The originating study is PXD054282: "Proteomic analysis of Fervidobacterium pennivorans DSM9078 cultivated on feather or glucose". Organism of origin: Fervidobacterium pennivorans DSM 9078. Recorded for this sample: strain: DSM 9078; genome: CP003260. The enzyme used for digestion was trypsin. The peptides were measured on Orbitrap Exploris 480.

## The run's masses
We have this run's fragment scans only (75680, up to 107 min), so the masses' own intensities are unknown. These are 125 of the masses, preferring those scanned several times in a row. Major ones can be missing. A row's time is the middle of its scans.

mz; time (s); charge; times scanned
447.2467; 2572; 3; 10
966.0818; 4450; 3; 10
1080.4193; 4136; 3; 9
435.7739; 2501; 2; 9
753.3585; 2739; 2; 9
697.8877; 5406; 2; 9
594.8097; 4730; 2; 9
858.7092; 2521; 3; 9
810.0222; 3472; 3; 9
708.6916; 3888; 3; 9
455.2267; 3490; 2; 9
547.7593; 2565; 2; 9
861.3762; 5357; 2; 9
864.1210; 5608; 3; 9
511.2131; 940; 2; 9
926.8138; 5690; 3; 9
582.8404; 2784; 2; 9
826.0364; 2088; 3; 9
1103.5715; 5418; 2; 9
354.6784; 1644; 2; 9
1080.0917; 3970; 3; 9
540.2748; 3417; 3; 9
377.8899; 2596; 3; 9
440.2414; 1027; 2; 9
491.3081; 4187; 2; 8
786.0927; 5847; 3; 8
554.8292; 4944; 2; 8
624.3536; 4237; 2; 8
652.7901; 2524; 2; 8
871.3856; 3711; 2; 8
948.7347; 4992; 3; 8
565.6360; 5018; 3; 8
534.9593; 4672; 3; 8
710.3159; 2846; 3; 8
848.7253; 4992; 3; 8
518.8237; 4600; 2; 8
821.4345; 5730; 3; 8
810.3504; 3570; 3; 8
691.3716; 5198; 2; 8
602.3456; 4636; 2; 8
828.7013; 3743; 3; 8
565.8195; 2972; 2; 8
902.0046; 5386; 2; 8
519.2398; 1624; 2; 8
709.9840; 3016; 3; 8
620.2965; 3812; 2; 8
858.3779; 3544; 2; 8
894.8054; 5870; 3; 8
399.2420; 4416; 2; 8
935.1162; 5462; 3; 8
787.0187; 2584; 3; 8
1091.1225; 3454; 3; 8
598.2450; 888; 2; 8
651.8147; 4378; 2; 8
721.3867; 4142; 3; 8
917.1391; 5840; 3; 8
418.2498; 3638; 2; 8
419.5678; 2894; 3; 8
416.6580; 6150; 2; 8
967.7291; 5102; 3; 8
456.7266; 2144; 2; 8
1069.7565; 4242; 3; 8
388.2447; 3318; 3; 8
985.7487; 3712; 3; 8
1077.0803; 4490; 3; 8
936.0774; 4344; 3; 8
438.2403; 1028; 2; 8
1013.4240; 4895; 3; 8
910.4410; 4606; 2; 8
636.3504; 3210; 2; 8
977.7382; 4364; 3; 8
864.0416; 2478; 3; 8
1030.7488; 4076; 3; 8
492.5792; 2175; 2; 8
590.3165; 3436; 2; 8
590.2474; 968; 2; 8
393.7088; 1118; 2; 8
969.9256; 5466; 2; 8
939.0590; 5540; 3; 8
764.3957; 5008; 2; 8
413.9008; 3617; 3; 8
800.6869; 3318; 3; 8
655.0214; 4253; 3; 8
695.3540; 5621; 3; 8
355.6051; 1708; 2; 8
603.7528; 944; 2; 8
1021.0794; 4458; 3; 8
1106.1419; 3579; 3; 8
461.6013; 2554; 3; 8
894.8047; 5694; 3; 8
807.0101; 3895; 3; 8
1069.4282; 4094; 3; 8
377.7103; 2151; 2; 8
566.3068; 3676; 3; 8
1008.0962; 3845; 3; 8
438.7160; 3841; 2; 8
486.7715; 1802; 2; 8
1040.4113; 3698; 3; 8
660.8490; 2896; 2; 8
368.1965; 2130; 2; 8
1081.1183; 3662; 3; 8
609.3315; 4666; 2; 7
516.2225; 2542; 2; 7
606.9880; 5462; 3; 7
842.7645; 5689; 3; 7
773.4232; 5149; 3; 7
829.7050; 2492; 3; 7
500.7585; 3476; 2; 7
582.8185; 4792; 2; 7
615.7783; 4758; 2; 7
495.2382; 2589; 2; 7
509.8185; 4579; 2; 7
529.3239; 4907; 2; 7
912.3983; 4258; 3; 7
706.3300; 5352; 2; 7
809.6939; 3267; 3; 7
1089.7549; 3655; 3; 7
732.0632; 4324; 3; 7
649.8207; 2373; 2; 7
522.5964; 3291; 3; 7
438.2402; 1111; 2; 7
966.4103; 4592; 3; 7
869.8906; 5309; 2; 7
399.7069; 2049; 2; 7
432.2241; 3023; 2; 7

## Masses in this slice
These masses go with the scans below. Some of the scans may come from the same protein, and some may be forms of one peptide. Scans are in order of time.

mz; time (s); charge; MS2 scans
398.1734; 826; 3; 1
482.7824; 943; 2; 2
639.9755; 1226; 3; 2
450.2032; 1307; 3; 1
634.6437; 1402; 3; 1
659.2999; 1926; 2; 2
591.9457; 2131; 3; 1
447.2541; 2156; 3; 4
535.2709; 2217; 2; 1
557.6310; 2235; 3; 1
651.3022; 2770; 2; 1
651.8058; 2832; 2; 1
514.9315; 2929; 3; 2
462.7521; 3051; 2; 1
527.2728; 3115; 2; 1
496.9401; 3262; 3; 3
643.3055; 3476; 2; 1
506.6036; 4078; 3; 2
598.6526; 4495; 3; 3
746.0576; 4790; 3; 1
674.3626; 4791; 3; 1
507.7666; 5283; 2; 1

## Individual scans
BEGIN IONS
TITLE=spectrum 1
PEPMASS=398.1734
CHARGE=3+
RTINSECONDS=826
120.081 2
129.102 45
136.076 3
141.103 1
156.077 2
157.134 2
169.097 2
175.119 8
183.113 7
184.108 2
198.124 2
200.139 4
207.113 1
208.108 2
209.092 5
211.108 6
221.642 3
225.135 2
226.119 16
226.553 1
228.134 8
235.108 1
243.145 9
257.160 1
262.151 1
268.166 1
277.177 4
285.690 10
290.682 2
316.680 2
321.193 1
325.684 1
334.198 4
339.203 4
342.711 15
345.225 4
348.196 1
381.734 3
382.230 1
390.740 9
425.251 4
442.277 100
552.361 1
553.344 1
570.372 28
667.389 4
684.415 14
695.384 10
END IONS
Explained peaks: none made
Likeliest peptide: no confident match

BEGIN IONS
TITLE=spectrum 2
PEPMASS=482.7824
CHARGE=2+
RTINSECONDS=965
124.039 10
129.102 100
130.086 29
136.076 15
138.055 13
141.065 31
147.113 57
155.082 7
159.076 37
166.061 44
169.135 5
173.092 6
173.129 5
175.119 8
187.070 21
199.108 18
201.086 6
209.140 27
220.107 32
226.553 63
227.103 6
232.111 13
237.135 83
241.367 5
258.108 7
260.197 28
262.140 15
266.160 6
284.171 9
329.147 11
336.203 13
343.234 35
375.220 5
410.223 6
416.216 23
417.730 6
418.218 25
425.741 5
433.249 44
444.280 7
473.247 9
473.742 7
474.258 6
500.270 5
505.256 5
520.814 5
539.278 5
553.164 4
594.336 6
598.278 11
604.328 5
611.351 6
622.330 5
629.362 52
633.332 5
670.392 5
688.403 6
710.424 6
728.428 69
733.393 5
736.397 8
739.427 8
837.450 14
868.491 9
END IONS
Explained peaks:
- y1, 147.113
- y3, 343.234
- y4, 444.280
- y6, 629.362
- y7, 728.428
- y8++, 433.249
- b2, 237.135
- b3, 336.203
- b6, 622.330
- y1-H2O, 129.102
- y1-NH3, 130.086
- y6-H2O, 611.351
- y7-H2O, 710.424
- a2, 209.140
- a6, 594.336
Likeliest peptide: VHVGQTPVK, secure, 99%
Source protein: Glucose-6-phosphate isomerase (pgi, H9UDI4)

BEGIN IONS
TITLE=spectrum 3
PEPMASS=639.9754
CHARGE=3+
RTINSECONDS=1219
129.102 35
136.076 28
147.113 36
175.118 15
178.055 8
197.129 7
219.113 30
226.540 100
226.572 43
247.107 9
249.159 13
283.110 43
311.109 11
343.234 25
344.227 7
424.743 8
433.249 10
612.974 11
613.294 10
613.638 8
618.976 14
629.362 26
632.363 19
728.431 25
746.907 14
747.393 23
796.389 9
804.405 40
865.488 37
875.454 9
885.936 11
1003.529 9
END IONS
Compared with scan 2, the neutral mass is about 953.35 Da heavier. Recurring here: scan 2's y1, y3, y6, y7 and y8++.
Explained peaks:
- y1, 147.113
- y3, 343.234
- y6, 629.362
- y7, 728.431
- y8, 865.488
- y8++, 433.249
- y12++, 632.363
- y15++, 804.405
- y16++, 885.936
- b2, 311.109
- y1-H2O, 129.102
- b2-CH4SO, 247.107
- a2, 283.110
- internal PV, 197.129
- imm. Y, 136.076
Likeliest peptide: M(ox)YDNDGNKVHVGQTPVK, secure, 99%
Source protein: Glucose-6-phosphate isomerase (pgi, H9UDI4)

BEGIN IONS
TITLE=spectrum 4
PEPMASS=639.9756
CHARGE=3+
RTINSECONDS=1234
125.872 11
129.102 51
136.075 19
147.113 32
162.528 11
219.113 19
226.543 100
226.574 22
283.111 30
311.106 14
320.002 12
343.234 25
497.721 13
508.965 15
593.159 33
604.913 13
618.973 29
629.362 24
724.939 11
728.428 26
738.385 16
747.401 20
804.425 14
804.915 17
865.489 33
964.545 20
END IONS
The same precursor as scan 3 and at about the same time. Shared peaks include scan 3's b2, y1, y3, y6, y7 and y8.
Explained peaks:
- y1, 147.113
- y3, 343.234
- y6, 629.362
- y7, 728.428
- y8, 865.489
- b2, 311.106
- y1-H2O, 129.102
- y14-NH3++, 738.385
- a2, 283.111
- imm. Y, 136.075
Likeliest peptide: M(ox)YDNDGNKVHVGQTPVK, probable, 90%
Source protein: Glucose-6-phosphate isomerase (pgi, H9UDI4)

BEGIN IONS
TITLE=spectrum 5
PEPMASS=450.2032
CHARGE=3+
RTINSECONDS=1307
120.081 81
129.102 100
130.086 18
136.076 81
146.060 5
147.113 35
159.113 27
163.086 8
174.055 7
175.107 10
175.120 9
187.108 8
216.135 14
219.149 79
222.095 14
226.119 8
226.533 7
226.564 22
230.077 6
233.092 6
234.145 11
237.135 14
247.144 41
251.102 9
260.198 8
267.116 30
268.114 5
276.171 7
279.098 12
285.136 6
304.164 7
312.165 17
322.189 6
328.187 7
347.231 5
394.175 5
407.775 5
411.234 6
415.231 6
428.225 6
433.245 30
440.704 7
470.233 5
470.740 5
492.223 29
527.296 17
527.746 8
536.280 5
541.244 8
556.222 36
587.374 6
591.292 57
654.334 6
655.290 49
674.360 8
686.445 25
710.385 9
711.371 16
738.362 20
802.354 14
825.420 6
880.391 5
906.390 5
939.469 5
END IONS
Explained peaks:
- y2, 175.107
- y3, 312.165
- y4, 411.234
- y7, 710.385
- y8, 825.420
- y9, 939.469
- y9++, 470.233
- y10++, 527.746
- a2, 267.116
- imm. Y, 136.076
- y9++ M+1, 470.740
Likeliest peptide: MYDNDGNKVHVG, probable, 95%
Source protein: Glucose-6-phosphate isomerase (pgi, H9UDI4)

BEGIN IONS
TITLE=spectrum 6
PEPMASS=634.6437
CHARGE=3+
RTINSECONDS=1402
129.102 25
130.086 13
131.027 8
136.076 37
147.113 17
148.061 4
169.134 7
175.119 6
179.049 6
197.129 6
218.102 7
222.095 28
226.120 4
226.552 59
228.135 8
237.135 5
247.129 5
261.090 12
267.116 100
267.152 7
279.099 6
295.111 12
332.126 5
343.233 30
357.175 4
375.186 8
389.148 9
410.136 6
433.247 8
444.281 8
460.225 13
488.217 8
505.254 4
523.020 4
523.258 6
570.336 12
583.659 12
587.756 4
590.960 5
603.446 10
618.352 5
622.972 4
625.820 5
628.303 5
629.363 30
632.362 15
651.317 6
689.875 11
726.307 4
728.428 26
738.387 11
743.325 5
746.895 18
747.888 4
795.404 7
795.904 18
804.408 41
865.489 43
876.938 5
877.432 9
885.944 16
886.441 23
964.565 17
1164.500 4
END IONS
Compared with scan 3, this peptide measures about 16.00 Da lighter. Shared peaks include that scan's y3, y6, y7, y8, y8++, y12++, y15++ and y16++. Shifted by that mass: that scan's b2 to 295.111.
Explained peaks:
- y1, 147.113
- y3, 343.233
- y4, 444.281
- y6, 629.363
- y7, 728.428
- y8, 865.489
- y8++, 433.247
- y9, 964.565
- y12++, 632.362
- y13++, 689.875
- y14++, 746.895
- y15++, 804.408
- y16++, 885.944
- y16+++, 590.960
- b2, 295.111
- b3, 410.136
- b10++, 587.756
- y1-H2O, 129.102
- y1-NH3, 130.086
- y14-NH3++, 738.387
- y15-H2O++, 795.404
- y15-NH3++, 795.904
- y16-H2O++, 876.938
- y16-NH3++, 877.432
- a2, 267.116
- internal PV-CO, 169.134
- internal PV, 197.129
- internal VH, 237.135
- internal YD, 279.099
- imm. Y, 136.076
- y16++ M+1, 886.441
Likeliest peptide: MYDNDGNKVHVGQTPVK, secure, 99%
Source protein: Glucose-6-phosphate isomerase (pgi, H9UDI4)

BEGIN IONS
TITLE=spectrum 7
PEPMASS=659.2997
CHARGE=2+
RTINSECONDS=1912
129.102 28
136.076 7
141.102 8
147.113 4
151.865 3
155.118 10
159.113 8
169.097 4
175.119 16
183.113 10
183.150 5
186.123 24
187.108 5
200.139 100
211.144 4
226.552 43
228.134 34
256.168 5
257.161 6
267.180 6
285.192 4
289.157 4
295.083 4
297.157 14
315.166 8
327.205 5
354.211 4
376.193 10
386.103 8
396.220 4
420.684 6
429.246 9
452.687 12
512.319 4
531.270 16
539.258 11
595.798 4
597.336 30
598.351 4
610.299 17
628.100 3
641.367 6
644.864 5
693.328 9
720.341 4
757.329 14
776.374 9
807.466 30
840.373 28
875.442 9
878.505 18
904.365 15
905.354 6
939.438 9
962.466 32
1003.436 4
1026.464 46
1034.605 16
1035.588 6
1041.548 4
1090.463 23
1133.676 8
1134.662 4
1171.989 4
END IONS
Explained peaks:
- y1, 175.119
- y3, 376.193
- y4, 539.258
- y5, 610.299
- y6, 757.329
- y7, 904.365
- y7++, 452.687
- y8, 1003.436
- y9, 1090.463
- b2, 228.134
- b3, 315.166
- y6-CH4SO, 693.328
- y7-CH4SO++, 420.684
- y8-CH4SO, 939.438
- y9-CH4SO, 1026.464
- b3-H2O, 297.157
- b4-H2O, 396.220
- a2, 200.139
- imm. Y, 136.076
Likeliest peptide: NISVM(ox)M(ox)AYSNR, secure, 99%
Source protein: Glucose-6-phosphate isomerase (pgi, H9UDI4)

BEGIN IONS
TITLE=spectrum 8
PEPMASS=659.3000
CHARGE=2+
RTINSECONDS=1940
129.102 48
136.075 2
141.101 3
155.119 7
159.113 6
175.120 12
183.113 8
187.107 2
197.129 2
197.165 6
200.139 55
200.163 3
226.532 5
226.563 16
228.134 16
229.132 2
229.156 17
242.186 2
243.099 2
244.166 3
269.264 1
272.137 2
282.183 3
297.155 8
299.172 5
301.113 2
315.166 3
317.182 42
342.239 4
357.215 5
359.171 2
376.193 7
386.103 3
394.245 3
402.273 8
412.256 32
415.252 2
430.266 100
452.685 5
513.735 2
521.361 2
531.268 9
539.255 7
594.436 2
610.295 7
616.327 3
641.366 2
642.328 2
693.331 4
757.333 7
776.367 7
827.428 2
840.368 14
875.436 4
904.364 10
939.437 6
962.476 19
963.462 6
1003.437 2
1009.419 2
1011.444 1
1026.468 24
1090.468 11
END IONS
The same precursor as scan 7 and at about the same time. The peaks in common include scan 7's y3, y4, y5, y6, y7, y7++, y8 and y9.
Explained peaks:
- y1, 175.120
- y3, 376.193
- y4, 539.255
- y5, 610.295
- y6, 757.333
- y7, 904.364
- y7++, 452.685
- y8, 1003.437
- y9, 1090.468
- b2, 228.134
- b3, 315.166
- y2-NH3, 272.137
- y3-NH3, 359.171
- y6-CH4SO, 693.331
- y7-CH4SO, 840.368
- y8-CH4SO, 939.437
- y9-CH4SO, 1026.468
- b3-H2O, 297.155
- a2, 200.139
- imm. Y, 136.075
Likeliest peptide: NISVM(ox)M(ox)AYSNR, secure, 99%
Source protein: Glucose-6-phosphate isomerase (pgi, H9UDI4)

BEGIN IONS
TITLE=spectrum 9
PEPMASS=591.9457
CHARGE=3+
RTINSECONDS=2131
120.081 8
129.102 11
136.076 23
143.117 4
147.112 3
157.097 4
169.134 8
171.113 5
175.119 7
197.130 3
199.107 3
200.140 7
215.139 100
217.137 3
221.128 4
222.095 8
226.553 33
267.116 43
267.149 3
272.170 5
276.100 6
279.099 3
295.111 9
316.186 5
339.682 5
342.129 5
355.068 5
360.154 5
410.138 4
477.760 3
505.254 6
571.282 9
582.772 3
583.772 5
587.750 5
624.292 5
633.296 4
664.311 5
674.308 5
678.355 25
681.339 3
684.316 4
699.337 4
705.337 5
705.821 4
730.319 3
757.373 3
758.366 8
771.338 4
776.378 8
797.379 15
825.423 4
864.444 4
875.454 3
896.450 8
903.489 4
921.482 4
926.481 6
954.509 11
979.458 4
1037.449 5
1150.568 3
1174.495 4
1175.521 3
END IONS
Against scan 6, the neutral mass is about 128.09 Da lighter. Shared peaks include scan 6's b2, b3 and b10++. Shifted by that mass: that scan's y3 to 215.139 (y2 here), y4 to 316.186 (y3 here).
Explained peaks:
- y2, 215.139
- y3, 316.186
- b2, 295.111
- b3, 410.138
- b10, 1174.495
- b10++, 587.750
- y2-H2O, 197.130
- b14-H2O++, 771.338
- a2, 267.116
- imm. Y, 136.076
Likeliest peptide: MYDNDGNKVHVGQTPV, probable, 85%; else anything else, outside chance, 15%
Source protein: Glucose-6-phosphate isomerase (pgi, H9UDI4)

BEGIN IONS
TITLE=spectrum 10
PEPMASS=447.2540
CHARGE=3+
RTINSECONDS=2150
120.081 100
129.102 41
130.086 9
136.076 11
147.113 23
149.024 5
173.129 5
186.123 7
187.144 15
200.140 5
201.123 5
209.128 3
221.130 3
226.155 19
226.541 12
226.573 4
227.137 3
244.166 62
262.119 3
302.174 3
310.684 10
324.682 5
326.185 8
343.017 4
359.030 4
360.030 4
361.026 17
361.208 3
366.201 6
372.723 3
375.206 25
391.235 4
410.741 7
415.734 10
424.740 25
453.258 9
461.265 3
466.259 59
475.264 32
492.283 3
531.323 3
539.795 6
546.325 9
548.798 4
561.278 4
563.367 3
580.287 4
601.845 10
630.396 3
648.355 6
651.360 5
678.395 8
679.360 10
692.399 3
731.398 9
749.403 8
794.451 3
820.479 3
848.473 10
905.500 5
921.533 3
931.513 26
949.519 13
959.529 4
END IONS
Explained peaks:
- y1, 147.113
- y2, 244.166
- y3, 391.235
- y4, 492.283
- y6, 692.399
- y11++, 601.845
- b6, 648.355
- b6++, 324.682
- b7, 749.403
- b7++, 375.206
- b8, 848.473
- b8++, 424.740
- b9, 949.519
- b9++, 475.264
- b10++, 548.798
- y1-H2O, 129.102
- y1-NH3, 130.086
- y2-H2O, 226.155
- y2-NH3, 227.137
- b7-H2O, 731.398
- b7-H2O++, 366.201
- b8-H2O++, 415.734
- b9-H2O, 931.513
- b9-H2O++, 466.259
- b10-H2O++, 539.795
- a8, 820.479
- internal SI-CO, 173.129
- internal SI, 201.123
- internal SIT, 302.174
- imm. F, 120.081
Likeliest peptide: HGRPSITVTFPK, secure, 99%
Source protein: Glucose-6-phosphate isomerase (pgi, H9UDI4)

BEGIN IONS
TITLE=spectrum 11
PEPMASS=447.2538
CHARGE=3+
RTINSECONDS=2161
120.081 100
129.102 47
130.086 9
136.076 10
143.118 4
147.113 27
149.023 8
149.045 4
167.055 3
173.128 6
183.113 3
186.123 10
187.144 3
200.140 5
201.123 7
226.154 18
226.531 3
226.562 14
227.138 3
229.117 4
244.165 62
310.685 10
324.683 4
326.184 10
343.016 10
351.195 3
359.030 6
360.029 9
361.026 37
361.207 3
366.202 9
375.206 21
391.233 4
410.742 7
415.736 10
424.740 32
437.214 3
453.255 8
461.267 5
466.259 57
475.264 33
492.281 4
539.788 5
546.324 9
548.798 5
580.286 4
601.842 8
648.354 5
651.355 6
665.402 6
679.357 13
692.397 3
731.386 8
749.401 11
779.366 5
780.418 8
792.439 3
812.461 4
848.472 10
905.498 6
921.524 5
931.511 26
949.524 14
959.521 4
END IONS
Same precursor as scan 10 and at about the same time. Recurring here: scan 10's b9++, b10++, y1, y2, y3, y4, y6 and y11++.
Explained peaks:
- y1, 147.113
- y2, 244.165
- y3, 391.233
- y4, 492.281
- y6, 692.397
- y11++, 601.842
- b6, 648.354
- b6++, 324.683
- b7, 749.401
- b7++, 375.206
- b8, 848.472
- b8++, 424.740
- b9, 949.524
- b9++, 475.264
- b10++, 548.798
- y1-H2O, 129.102
- y1-NH3, 130.086
- y2-H2O, 226.154
- y2-NH3, 227.138
- b7-H2O++, 366.202
- b8-H2O++, 415.736
- b9-H2O, 931.511
- b9-H2O++, 466.259
- b10-H2O++, 539.788
- a9, 921.524
- internal SI-CO, 173.128
- internal SI-H2O, 183.113
- internal SI, 201.123
- imm. F, 120.081
Likeliest peptide: HGRPSITVTFPK, secure, 99%
Source protein: Glucose-6-phosphate isomerase (pgi, H9UDI4)

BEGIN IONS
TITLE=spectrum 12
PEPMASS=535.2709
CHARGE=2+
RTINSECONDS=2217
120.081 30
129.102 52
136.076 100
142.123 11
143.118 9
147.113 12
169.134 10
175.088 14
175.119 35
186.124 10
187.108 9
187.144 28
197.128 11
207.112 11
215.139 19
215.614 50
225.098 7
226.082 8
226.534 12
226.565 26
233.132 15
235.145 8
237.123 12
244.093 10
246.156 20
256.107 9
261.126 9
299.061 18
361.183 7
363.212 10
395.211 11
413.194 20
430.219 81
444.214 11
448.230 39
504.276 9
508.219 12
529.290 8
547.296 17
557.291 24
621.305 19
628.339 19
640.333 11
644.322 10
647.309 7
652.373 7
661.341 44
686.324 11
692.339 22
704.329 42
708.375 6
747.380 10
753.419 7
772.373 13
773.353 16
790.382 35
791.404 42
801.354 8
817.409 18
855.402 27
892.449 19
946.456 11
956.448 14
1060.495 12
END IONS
Explained peaks:
- y3, 361.183
- y4, 508.219
- y5, 621.305
- y6, 692.339
- y7, 855.402
- y8, 956.448
- b2, 215.139
- y6-CH4SO, 628.339
- y7-CH4SO, 791.404
- y8-CH4SO, 892.449
- b2-H2O, 197.128
- a2, 187.144
- imm. Y, 136.076
Likeliest peptide: ITYALM(ox)GRE, probable, 95%
Source protein: Glucose-6-phosphate isomerase (pgi, H9UDI4)

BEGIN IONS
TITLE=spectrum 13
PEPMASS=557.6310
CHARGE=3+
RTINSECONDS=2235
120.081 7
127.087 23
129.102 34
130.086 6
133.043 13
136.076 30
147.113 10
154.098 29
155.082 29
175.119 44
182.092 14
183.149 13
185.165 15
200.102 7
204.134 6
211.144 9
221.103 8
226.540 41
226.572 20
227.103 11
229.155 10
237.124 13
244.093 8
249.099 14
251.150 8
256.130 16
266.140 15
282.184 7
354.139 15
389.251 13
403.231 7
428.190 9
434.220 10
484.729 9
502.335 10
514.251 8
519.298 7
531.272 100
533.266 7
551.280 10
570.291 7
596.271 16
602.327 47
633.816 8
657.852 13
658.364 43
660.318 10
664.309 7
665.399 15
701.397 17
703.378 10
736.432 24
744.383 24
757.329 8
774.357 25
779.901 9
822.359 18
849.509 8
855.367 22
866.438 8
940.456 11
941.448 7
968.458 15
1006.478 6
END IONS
Explained peaks:
- y1, 147.113
- y4, 389.251
- y5, 502.335
- y6, 665.399
- y7, 736.432
- y8, 849.509
- b2, 251.150
- b5, 596.271
- b7, 822.359
- b9, 1006.478
- y1-H2O, 129.102
- y1-NH3, 130.086
- imm. Y, 136.076
Likeliest peptide: IHESEPELAYLGGKK, secure, 99%
Source protein: Glucose-6-phosphate isomerase (pgi, H9UDI4)

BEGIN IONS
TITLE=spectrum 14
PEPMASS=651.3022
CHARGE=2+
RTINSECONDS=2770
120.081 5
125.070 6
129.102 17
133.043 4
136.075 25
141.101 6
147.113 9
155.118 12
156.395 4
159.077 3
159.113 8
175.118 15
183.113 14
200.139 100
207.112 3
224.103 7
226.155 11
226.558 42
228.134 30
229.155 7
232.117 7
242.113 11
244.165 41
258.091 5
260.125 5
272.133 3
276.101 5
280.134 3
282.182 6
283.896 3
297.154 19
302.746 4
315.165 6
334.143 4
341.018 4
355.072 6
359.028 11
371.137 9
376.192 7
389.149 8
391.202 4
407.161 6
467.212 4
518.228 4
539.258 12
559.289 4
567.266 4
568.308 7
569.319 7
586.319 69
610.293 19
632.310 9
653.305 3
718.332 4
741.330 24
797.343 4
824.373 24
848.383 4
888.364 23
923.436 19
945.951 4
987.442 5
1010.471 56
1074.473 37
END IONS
Compared with scan 7, this peptide measures about 16.00 Da lighter. Recurring here: that scan's b2, b3, y1, y3, y4 and y5. Shifted by that mass: scan 7's y6 to 741.330, y7 to 888.364, y8 to 987.442, y9 to 1074.473.
Explained peaks:
- y1, 175.118
- y3, 376.192
- y4, 539.258
- y5, 610.293
- y6, 741.330
- y7, 888.364
- y8, 987.442
- y9, 1074.473
- b2, 228.134
- b3, 315.165
- y2-NH3, 272.133
- y7-CH4SO, 824.373
- y8-CH4SO, 923.436
- y9-CH4SO, 1010.471
- b3-H2O, 297.154
- a2, 200.139
- internal SVM(ox), 334.143
- imm. Y, 136.075
Likeliest peptide: NISVM(ox)MAYSNR, secure, 98%
Source protein: Glucose-6-phosphate isomerase (pgi, H9UDI4)

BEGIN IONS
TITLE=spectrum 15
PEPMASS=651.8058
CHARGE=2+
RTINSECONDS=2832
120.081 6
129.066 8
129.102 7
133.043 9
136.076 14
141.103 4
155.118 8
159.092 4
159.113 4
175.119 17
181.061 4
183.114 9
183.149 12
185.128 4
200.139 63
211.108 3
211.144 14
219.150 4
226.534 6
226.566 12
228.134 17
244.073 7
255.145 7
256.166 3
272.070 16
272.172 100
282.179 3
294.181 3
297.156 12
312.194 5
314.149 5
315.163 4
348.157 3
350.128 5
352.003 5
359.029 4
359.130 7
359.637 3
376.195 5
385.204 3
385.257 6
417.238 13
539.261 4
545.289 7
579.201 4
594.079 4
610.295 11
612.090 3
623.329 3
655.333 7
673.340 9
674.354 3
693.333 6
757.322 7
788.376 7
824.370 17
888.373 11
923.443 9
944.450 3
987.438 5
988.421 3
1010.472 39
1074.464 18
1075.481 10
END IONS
Explained peaks:
- y1, 175.119
- y3, 376.195
- y4, 539.261
- y5, 610.295
- y6, 757.322
- y7, 888.373
- y8, 987.438
- y9, 1074.464
- b2, 228.134
- b3, 315.163
- y6-CH4SO, 693.333
- y7-CH4SO, 824.370
- y8-CH4SO, 923.443
- y9-CH4SO, 1010.472
- b2-NH3, 211.108
- b3-H2O, 297.156
- a2, 200.139
- imm. Y, 136.076
Likeliest peptide: NISVMM(ox)AYSNR with an M+1 precursor, probable, 95%; else NISVM(ox)MAYSNR with an M+1 precursor, outside chance, 5%
Localization is not certain.
Source protein: Glucose-6-phosphate isomerase (pgi, H9UDI4)

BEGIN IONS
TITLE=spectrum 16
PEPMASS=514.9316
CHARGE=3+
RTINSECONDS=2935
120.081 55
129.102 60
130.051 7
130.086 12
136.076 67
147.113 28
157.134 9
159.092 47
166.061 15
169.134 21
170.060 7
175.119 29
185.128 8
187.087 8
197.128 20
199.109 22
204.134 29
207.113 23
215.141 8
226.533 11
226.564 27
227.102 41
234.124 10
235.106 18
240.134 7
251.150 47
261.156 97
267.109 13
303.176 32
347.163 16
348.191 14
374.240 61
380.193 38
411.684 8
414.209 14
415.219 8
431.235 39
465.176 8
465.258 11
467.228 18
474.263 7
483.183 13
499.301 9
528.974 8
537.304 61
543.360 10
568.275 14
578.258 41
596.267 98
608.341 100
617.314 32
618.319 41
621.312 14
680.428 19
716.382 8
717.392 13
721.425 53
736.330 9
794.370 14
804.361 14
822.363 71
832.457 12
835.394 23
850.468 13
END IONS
Against scan 13, the neutral mass is about 128.10 Da lighter. Recurring here: that scan's b2, b5, b7 and y1. Shifted by that mass: that scan's y4 to 261.156 (y3 here), y5 to 374.240 (y4 here), y6 to 537.304 (y5 here), y7 to 608.341 (y6 here), y8 to 721.425 (y7 here).
Explained peaks:
- y1, 147.113
- y2, 204.134
- y3, 261.156
- y4, 374.240
- y5, 537.304
- y6, 608.341
- y7, 721.425
- y8, 850.468
- y9++, 474.263
- b2, 251.150
- b3, 380.193
- b4, 467.228
- b5, 596.267
- b6++, 347.163
- b7, 822.363
- b7++, 411.684
- y1-H2O, 129.102
- y1-NH3, 130.086
- y8-H2O, 832.457
- y9-H2O++, 465.258
- b5-H2O, 578.258
- a5, 568.275
- a7, 794.370
- internal LA-CO, 157.134
- internal LA, 185.128
- internal EP-CO, 199.109
- internal AY-CO, 207.113
- internal EP, 227.102
- internal AY, 235.106
- internal HE, 267.109
- internal LAY, 348.191
- internal HESE, 483.183
- imm. Y, 136.076
Likeliest peptide: IHESEPELAYLGGK, secure, 99%
Source protein: Glucose-6-phosphate isomerase (pgi, H9UDI4)

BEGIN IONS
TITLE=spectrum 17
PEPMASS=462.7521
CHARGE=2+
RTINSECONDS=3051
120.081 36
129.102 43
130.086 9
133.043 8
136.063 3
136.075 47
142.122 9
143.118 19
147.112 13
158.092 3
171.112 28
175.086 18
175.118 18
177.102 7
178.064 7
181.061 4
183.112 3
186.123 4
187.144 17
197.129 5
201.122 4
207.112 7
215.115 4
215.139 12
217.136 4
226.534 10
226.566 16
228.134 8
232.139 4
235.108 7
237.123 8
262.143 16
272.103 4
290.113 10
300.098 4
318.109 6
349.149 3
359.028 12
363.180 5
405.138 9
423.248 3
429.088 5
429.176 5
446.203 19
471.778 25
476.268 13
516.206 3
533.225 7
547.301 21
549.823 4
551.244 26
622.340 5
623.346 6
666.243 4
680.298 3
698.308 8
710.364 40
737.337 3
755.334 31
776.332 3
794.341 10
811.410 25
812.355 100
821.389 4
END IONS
Relative to scan 12, the neutral mass is about 145.04 Da lighter. Recurring here: that scan's b2. Shifted by that mass: scan 12's y4 to 363.180 (y3 here), y5 to 476.268 (y4 here), y6 to 547.301 (y5 here), y7 to 710.364 (y6 here), y8 to 811.410 (y7 here).
Explained peaks:
- y1, 175.118
- y2, 232.139
- y3, 363.180
- y4, 476.268
- y5, 547.301
- y6, 710.364
- y7, 811.410
- b2, 215.139
- y1-NH3, 158.092
- y2-NH3, 215.115
- b2-H2O, 197.129
- a2, 187.144
- imm. Y, 136.075
Likeliest peptide: ITYALMGR, secure, 99%
Source protein: Glucose-6-phosphate isomerase (pgi, H9UDI4)

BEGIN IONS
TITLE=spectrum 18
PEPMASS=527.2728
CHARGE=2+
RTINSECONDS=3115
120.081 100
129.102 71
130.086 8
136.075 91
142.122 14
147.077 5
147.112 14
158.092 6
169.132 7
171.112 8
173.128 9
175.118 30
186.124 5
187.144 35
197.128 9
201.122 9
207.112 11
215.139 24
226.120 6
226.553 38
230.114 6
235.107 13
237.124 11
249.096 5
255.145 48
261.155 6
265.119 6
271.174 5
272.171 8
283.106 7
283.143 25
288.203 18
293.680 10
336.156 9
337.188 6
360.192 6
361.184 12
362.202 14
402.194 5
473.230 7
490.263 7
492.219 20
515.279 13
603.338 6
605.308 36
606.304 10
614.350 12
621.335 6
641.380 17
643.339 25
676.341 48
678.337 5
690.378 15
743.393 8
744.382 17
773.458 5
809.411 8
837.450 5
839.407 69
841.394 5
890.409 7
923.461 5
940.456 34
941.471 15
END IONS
Against scan 12, the neutral mass is about 16.00 Da lighter. Shared peaks include that scan's b2 and y3. Moved by the same mass: scan 12's y4 to 492.219, y5 to 605.308, y6 to 676.341, y7 to 839.407, y8 to 940.456.
Explained peaks:
- y3, 361.184
- y4, 492.219
- y5, 605.308
- y6, 676.341
- y7, 839.407
- y8, 940.456
- b2, 215.139
- b2-H2O, 197.128
- b3-H2O, 360.192
- a2, 187.144
- internal TYA, 336.156
- imm. Y, 136.075
Likeliest peptide: ITYALMGRE, secure, 99%
Source protein: Glucose-6-phosphate isomerase (pgi, H9UDI4)

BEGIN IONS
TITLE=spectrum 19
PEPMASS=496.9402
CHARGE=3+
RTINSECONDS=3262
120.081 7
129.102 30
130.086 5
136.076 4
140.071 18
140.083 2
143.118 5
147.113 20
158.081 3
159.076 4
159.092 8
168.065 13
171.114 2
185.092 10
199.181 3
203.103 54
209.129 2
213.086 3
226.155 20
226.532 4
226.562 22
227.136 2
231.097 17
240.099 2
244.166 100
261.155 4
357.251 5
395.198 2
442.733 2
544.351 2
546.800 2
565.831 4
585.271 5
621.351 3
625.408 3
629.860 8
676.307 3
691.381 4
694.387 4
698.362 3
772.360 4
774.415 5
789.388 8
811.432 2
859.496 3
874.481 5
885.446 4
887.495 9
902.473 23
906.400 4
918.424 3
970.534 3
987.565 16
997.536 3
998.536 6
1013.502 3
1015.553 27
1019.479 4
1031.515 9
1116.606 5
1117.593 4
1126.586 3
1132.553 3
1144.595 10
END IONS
Explained peaks:
- y1, 147.113
- y2, 244.166
- y3, 357.251
- y9++, 565.831
- y10++, 629.860
- y11++, 694.387
- b2, 231.097
- b7, 906.400
- b8, 1019.479
- b9, 1132.553
- y1-H2O, 129.102
- y1-NH3, 130.086
- y2-H2O, 226.155
- y2-NH3, 227.136
- y10-NH3++, 621.351
- b2-H2O, 213.086
- a2, 203.103
- imm. F, 120.081
Likeliest peptide: TEQFDREIIIPK, secure, 99%
Source protein: Glucose-6-phosphate isomerase (pgi, H9UDI4)

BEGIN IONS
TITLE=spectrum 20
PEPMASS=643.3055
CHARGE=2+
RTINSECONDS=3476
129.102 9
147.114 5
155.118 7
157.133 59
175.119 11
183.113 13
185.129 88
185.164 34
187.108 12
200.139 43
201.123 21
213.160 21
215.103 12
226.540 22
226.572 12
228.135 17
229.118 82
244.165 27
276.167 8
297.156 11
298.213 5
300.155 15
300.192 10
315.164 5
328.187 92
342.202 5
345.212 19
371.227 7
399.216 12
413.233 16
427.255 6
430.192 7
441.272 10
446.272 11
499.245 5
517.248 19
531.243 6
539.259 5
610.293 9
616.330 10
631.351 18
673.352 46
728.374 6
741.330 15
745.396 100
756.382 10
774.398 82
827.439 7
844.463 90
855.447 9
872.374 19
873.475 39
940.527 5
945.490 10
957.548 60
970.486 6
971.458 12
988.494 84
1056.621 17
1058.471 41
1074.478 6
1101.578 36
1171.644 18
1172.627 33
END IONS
Compared with scan 14, the neutral mass is about 15.99 Da lighter. Shared peaks include scan 14's b2, b3, y1, y4, y5 and y6. Moved by the same mass: that scan's y7 to 872.374, y8 to 971.458, y9 to 1058.471.
Explained peaks:
- y1, 175.119
- y4, 539.259
- y5, 610.293
- y6, 741.330
- y7, 872.374
- y8, 971.458
- y9, 1058.471
- b2, 228.135
- b3, 315.164
- b3-H2O, 297.156
- a2, 200.139
Likeliest peptide: NISVMMAYSNR, probable, 90%
Source protein: Glucose-6-phosphate isomerase (pgi, H9UDI4)
Probably co-isolated: IDVLVNNAGITR, 2+, precursor 642.87. Ions: b2 229.118, y2 276.167, b3 328.187, b4 441.272, y4 446.272, y6 631.351, y7 745.396, y8 844.463, y9 957.548, y10 1056.621, y11 1171.644

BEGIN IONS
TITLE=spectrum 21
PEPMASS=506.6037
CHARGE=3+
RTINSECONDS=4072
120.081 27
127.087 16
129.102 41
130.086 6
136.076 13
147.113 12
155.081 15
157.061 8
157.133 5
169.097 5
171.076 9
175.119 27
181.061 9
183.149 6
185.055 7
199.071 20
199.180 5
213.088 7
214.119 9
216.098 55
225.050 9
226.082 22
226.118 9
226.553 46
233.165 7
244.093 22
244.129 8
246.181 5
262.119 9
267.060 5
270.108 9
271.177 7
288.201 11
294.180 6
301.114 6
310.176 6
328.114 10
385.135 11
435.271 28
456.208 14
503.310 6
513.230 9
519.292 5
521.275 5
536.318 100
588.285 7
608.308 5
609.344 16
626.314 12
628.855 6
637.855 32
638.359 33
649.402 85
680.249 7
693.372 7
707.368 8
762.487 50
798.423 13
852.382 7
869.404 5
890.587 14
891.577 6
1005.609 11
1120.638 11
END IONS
Explained peaks:
- y1, 175.119
- y2, 288.201
- y3, 435.271
- y4, 536.318
- y5, 649.402
- y6, 762.487
- y7, 890.587
- y8, 1005.609
- y8++, 503.310
- y9, 1120.638
- y10++, 609.344
- y11++, 637.855
- b2, 244.093
- b3, 301.114
- b8, 869.404
- y2-NH3, 271.177
- y4-NH3, 519.292
- y11-H2O++, 628.855
- y12-H2O++, 693.372
- b2-H2O, 226.082
- b8-NH3, 852.382
- a2, 216.098
- internal GP-CO, 127.087
- internal GP, 155.081
- internal PD, 213.088
- internal DK, 244.129
- internal GPD, 270.108
- internal PDD, 328.114
- internal GPDD, 385.135
- internal PDDK, 456.208
- imm. F, 120.081
- y11++ M+1, 638.359
Likeliest peptide: NEGPDDKIITFLR, secure, 99%
Source protein: Glucose-6-phosphate isomerase (pgi, H9UDI4)

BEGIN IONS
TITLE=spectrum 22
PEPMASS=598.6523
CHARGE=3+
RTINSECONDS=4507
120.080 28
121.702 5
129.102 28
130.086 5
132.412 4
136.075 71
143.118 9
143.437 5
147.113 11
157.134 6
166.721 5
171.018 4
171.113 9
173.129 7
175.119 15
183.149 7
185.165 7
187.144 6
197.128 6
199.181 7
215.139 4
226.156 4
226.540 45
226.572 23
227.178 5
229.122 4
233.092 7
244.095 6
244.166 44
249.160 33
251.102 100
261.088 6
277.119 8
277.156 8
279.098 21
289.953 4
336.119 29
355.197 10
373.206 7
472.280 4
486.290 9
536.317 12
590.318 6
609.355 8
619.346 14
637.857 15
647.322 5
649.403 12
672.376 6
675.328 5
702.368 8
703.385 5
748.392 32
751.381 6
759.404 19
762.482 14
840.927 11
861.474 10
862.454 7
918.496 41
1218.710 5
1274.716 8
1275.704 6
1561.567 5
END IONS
Compared with scan 21, the neutral mass is about 276.15 Da heavier. Recurring here: that scan's y1, y4, y5, y6, y10++ and y11++.
Explained peaks:
- y1, 175.119
- y4, 536.317
- y5, 649.403
- y6, 762.482
- y10++, 609.355
- y11, 1274.716
- y11++, 637.857
- y12++, 702.368
- y13++, 759.404
- y14++, 840.927
- b2, 277.156
- a2, 249.160
- imm. F, 120.080
- imm. Y, 136.075
Likeliest peptide: LYNEGPDDKIITFLR, secure, 99%
Source protein: Glucose-6-phosphate isomerase (pgi, H9UDI4)

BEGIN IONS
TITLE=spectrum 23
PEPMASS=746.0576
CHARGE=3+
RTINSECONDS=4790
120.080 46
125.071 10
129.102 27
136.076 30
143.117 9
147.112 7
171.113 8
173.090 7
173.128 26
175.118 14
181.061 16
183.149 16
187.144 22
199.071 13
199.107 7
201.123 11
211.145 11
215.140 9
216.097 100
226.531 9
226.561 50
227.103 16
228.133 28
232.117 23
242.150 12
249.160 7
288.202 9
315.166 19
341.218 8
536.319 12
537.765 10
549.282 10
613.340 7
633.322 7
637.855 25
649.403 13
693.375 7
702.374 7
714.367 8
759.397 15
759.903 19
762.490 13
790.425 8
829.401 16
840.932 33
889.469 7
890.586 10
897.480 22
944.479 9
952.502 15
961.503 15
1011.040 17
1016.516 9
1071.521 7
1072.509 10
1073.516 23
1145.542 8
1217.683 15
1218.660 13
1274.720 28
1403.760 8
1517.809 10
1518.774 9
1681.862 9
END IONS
Relative to scan 22, this peptide measures about 442.22 Da heavier. The peaks in common include that scan's y4, y5, y6, y11, y11++, y12++, y13++ and y14++.
Explained peaks:
- y1, 175.118
- y2, 288.202
- y4, 536.319
- y5, 649.403
- y6, 762.490
- y7, 890.586
- y10, 1217.683
- y11, 1274.720
- y11++, 637.855
- y12, 1403.760
- y12++, 702.374
- y13, 1517.809
- y13++, 759.397
- y14++, 840.932
- y15++, 897.480
- y16++, 961.503
- y17++, 1011.040
- b2, 216.097
- b3, 315.166
- y12-H2O++, 693.375
- y16-H2O++, 952.502
- b2-NH3, 199.071
- internal IT-CO, 187.144
- internal IT, 215.140
- internal QV, 228.133
- internal QL, 242.150
- internal VQL, 341.218
- imm. F, 120.080
- imm. Y, 136.076
- y13++ M+1, 759.903
Likeliest peptide: SQVQLYNEGPDDKIITFLR, secure, 99%
Source protein: Glucose-6-phosphate isomerase (pgi, H9UDI4)

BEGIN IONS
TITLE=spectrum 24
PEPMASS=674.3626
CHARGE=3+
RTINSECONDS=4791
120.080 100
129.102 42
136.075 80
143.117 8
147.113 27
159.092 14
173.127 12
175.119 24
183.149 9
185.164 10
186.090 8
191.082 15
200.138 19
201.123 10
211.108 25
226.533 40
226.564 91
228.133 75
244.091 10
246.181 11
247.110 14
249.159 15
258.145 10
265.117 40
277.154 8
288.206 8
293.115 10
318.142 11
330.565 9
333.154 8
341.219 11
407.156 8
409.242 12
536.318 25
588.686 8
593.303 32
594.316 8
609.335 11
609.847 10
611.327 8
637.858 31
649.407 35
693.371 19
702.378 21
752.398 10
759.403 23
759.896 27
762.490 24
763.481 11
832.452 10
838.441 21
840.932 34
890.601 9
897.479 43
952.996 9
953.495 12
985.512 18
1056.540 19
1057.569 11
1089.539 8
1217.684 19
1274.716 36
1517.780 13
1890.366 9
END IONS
Relative to scan 23, the neutral mass is about 215.09 Da lighter. Shared peaks include scan 23's y10, y11, y11++, y12++, y13, y13++, y14++ and y15++.
Explained peaks:
- y1, 175.119
- y2, 288.206
- y4, 536.318
- y5, 649.407
- y6, 762.490
- y10, 1217.684
- y11, 1274.716
- y11++, 637.858
- y12++, 702.378
- y13, 1517.780
- y13++, 759.403
- y14++, 840.932
- y15++, 897.479
- b2, 228.133
- b3, 341.219
- y12-H2O++, 693.371
- y16-NH3++, 952.996
- b2-NH3, 211.108
- a2, 200.138
- internal NE, 244.091
- internal LY-CO, 249.159
- internal LY, 277.154
- internal YNE, 407.156
- imm. F, 120.080
- imm. Y, 136.075
- y16-NH3++ M+1, 953.495
Likeliest peptide: VQLYNEGPDDKIITFLR, secure, 99%
Source protein: Glucose-6-phosphate isomerase (pgi, H9UDI4)

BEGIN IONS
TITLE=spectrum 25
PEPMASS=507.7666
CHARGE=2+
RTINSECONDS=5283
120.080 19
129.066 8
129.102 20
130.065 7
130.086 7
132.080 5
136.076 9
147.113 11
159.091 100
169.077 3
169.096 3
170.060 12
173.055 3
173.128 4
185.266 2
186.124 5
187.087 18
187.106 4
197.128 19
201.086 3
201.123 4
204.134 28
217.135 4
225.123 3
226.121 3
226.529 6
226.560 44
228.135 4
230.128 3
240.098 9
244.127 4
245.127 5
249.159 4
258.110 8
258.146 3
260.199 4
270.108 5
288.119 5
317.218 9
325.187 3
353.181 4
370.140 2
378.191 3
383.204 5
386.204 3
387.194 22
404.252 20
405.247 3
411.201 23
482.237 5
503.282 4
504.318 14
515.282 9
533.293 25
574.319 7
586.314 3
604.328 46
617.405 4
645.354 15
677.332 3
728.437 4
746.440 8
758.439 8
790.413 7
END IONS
Explained peaks:
- y1, 147.113
- y2, 204.134
- y3, 317.218
- y4, 404.252
- y5, 533.293
- y6, 604.328
- y7, 790.413
- b2, 225.123
- b3, 411.201
- b4, 482.237
- y1-H2O, 129.102
- y1-NH3, 130.086
- y2-H2O, 186.124
- y2-NH3, 187.106
- y5-H2O, 515.282
- y5-H2O++, 258.146
- y6-H2O, 586.314
- y7-NH3++, 387.194
- a2, 197.128
- a3, 383.204
- internal SL-CO, 173.128
- internal AE, 201.086
- internal SL, 201.123
- internal AES-H2O, 270.108
- internal AES, 288.119
- imm. W, 159.091
Likeliest peptide: (pyro)-QLWAESLGK, secure, 99%
Source protein: Glucose-6-phosphate isomerase (pgi, H9UDI4)

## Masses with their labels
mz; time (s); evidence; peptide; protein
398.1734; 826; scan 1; unassigned; -
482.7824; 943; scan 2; VHVGQTPVK; pgi
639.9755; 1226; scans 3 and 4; M(ox)YDNDGNKVHVGQTPVK; pgi
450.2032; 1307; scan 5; MYDNDGNKVHVG; pgi
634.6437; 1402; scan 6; MYDNDGNKVHVGQTPVK; pgi
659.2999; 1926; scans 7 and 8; NISVM(ox)M(ox)AYSNR; pgi
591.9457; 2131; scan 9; MYDNDGNKVHVGQTPV; pgi
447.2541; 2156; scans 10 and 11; HGRPSITVTFPK; pgi
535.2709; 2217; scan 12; ITYALM(ox)GRE; pgi
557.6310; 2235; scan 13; IHESEPELAYLGGKK; pgi
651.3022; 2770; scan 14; NISVM(ox)MAYSNR; pgi
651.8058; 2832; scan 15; NISVMM(ox)AYSNR with an M+1 precursor (site uncertain); pgi
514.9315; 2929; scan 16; IHESEPELAYLGGK; pgi
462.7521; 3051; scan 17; ITYALMGR; pgi
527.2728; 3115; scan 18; ITYALMGRE; pgi
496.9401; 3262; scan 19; TEQFDREIIIPK; pgi
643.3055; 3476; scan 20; NISVMMAYSNR; pgi
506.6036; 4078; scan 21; NEGPDDKIITFLR; pgi
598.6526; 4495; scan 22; LYNEGPDDKIITFLR; pgi
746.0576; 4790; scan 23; SQVQLYNEGPDDKIITFLR; pgi
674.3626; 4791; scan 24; VQLYNEGPDDKIITFLR; pgi
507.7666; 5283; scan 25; (pyro)-QLWAESLGK; pgi

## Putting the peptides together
- Scans 2, 3, 4, 5, 6, 7, 8, 9, 10, 11, 12, 13, 14, 15, 16, 17, 18, 19, 20, 21, 22, 23, 24 and 25: 16 peptides of Glucose-6-phosphate isomerase (pgi, H9UDI4). These scans cover residues 258-268, 278-303, 312-357, 376-387 and 427-435 of its 453 residues.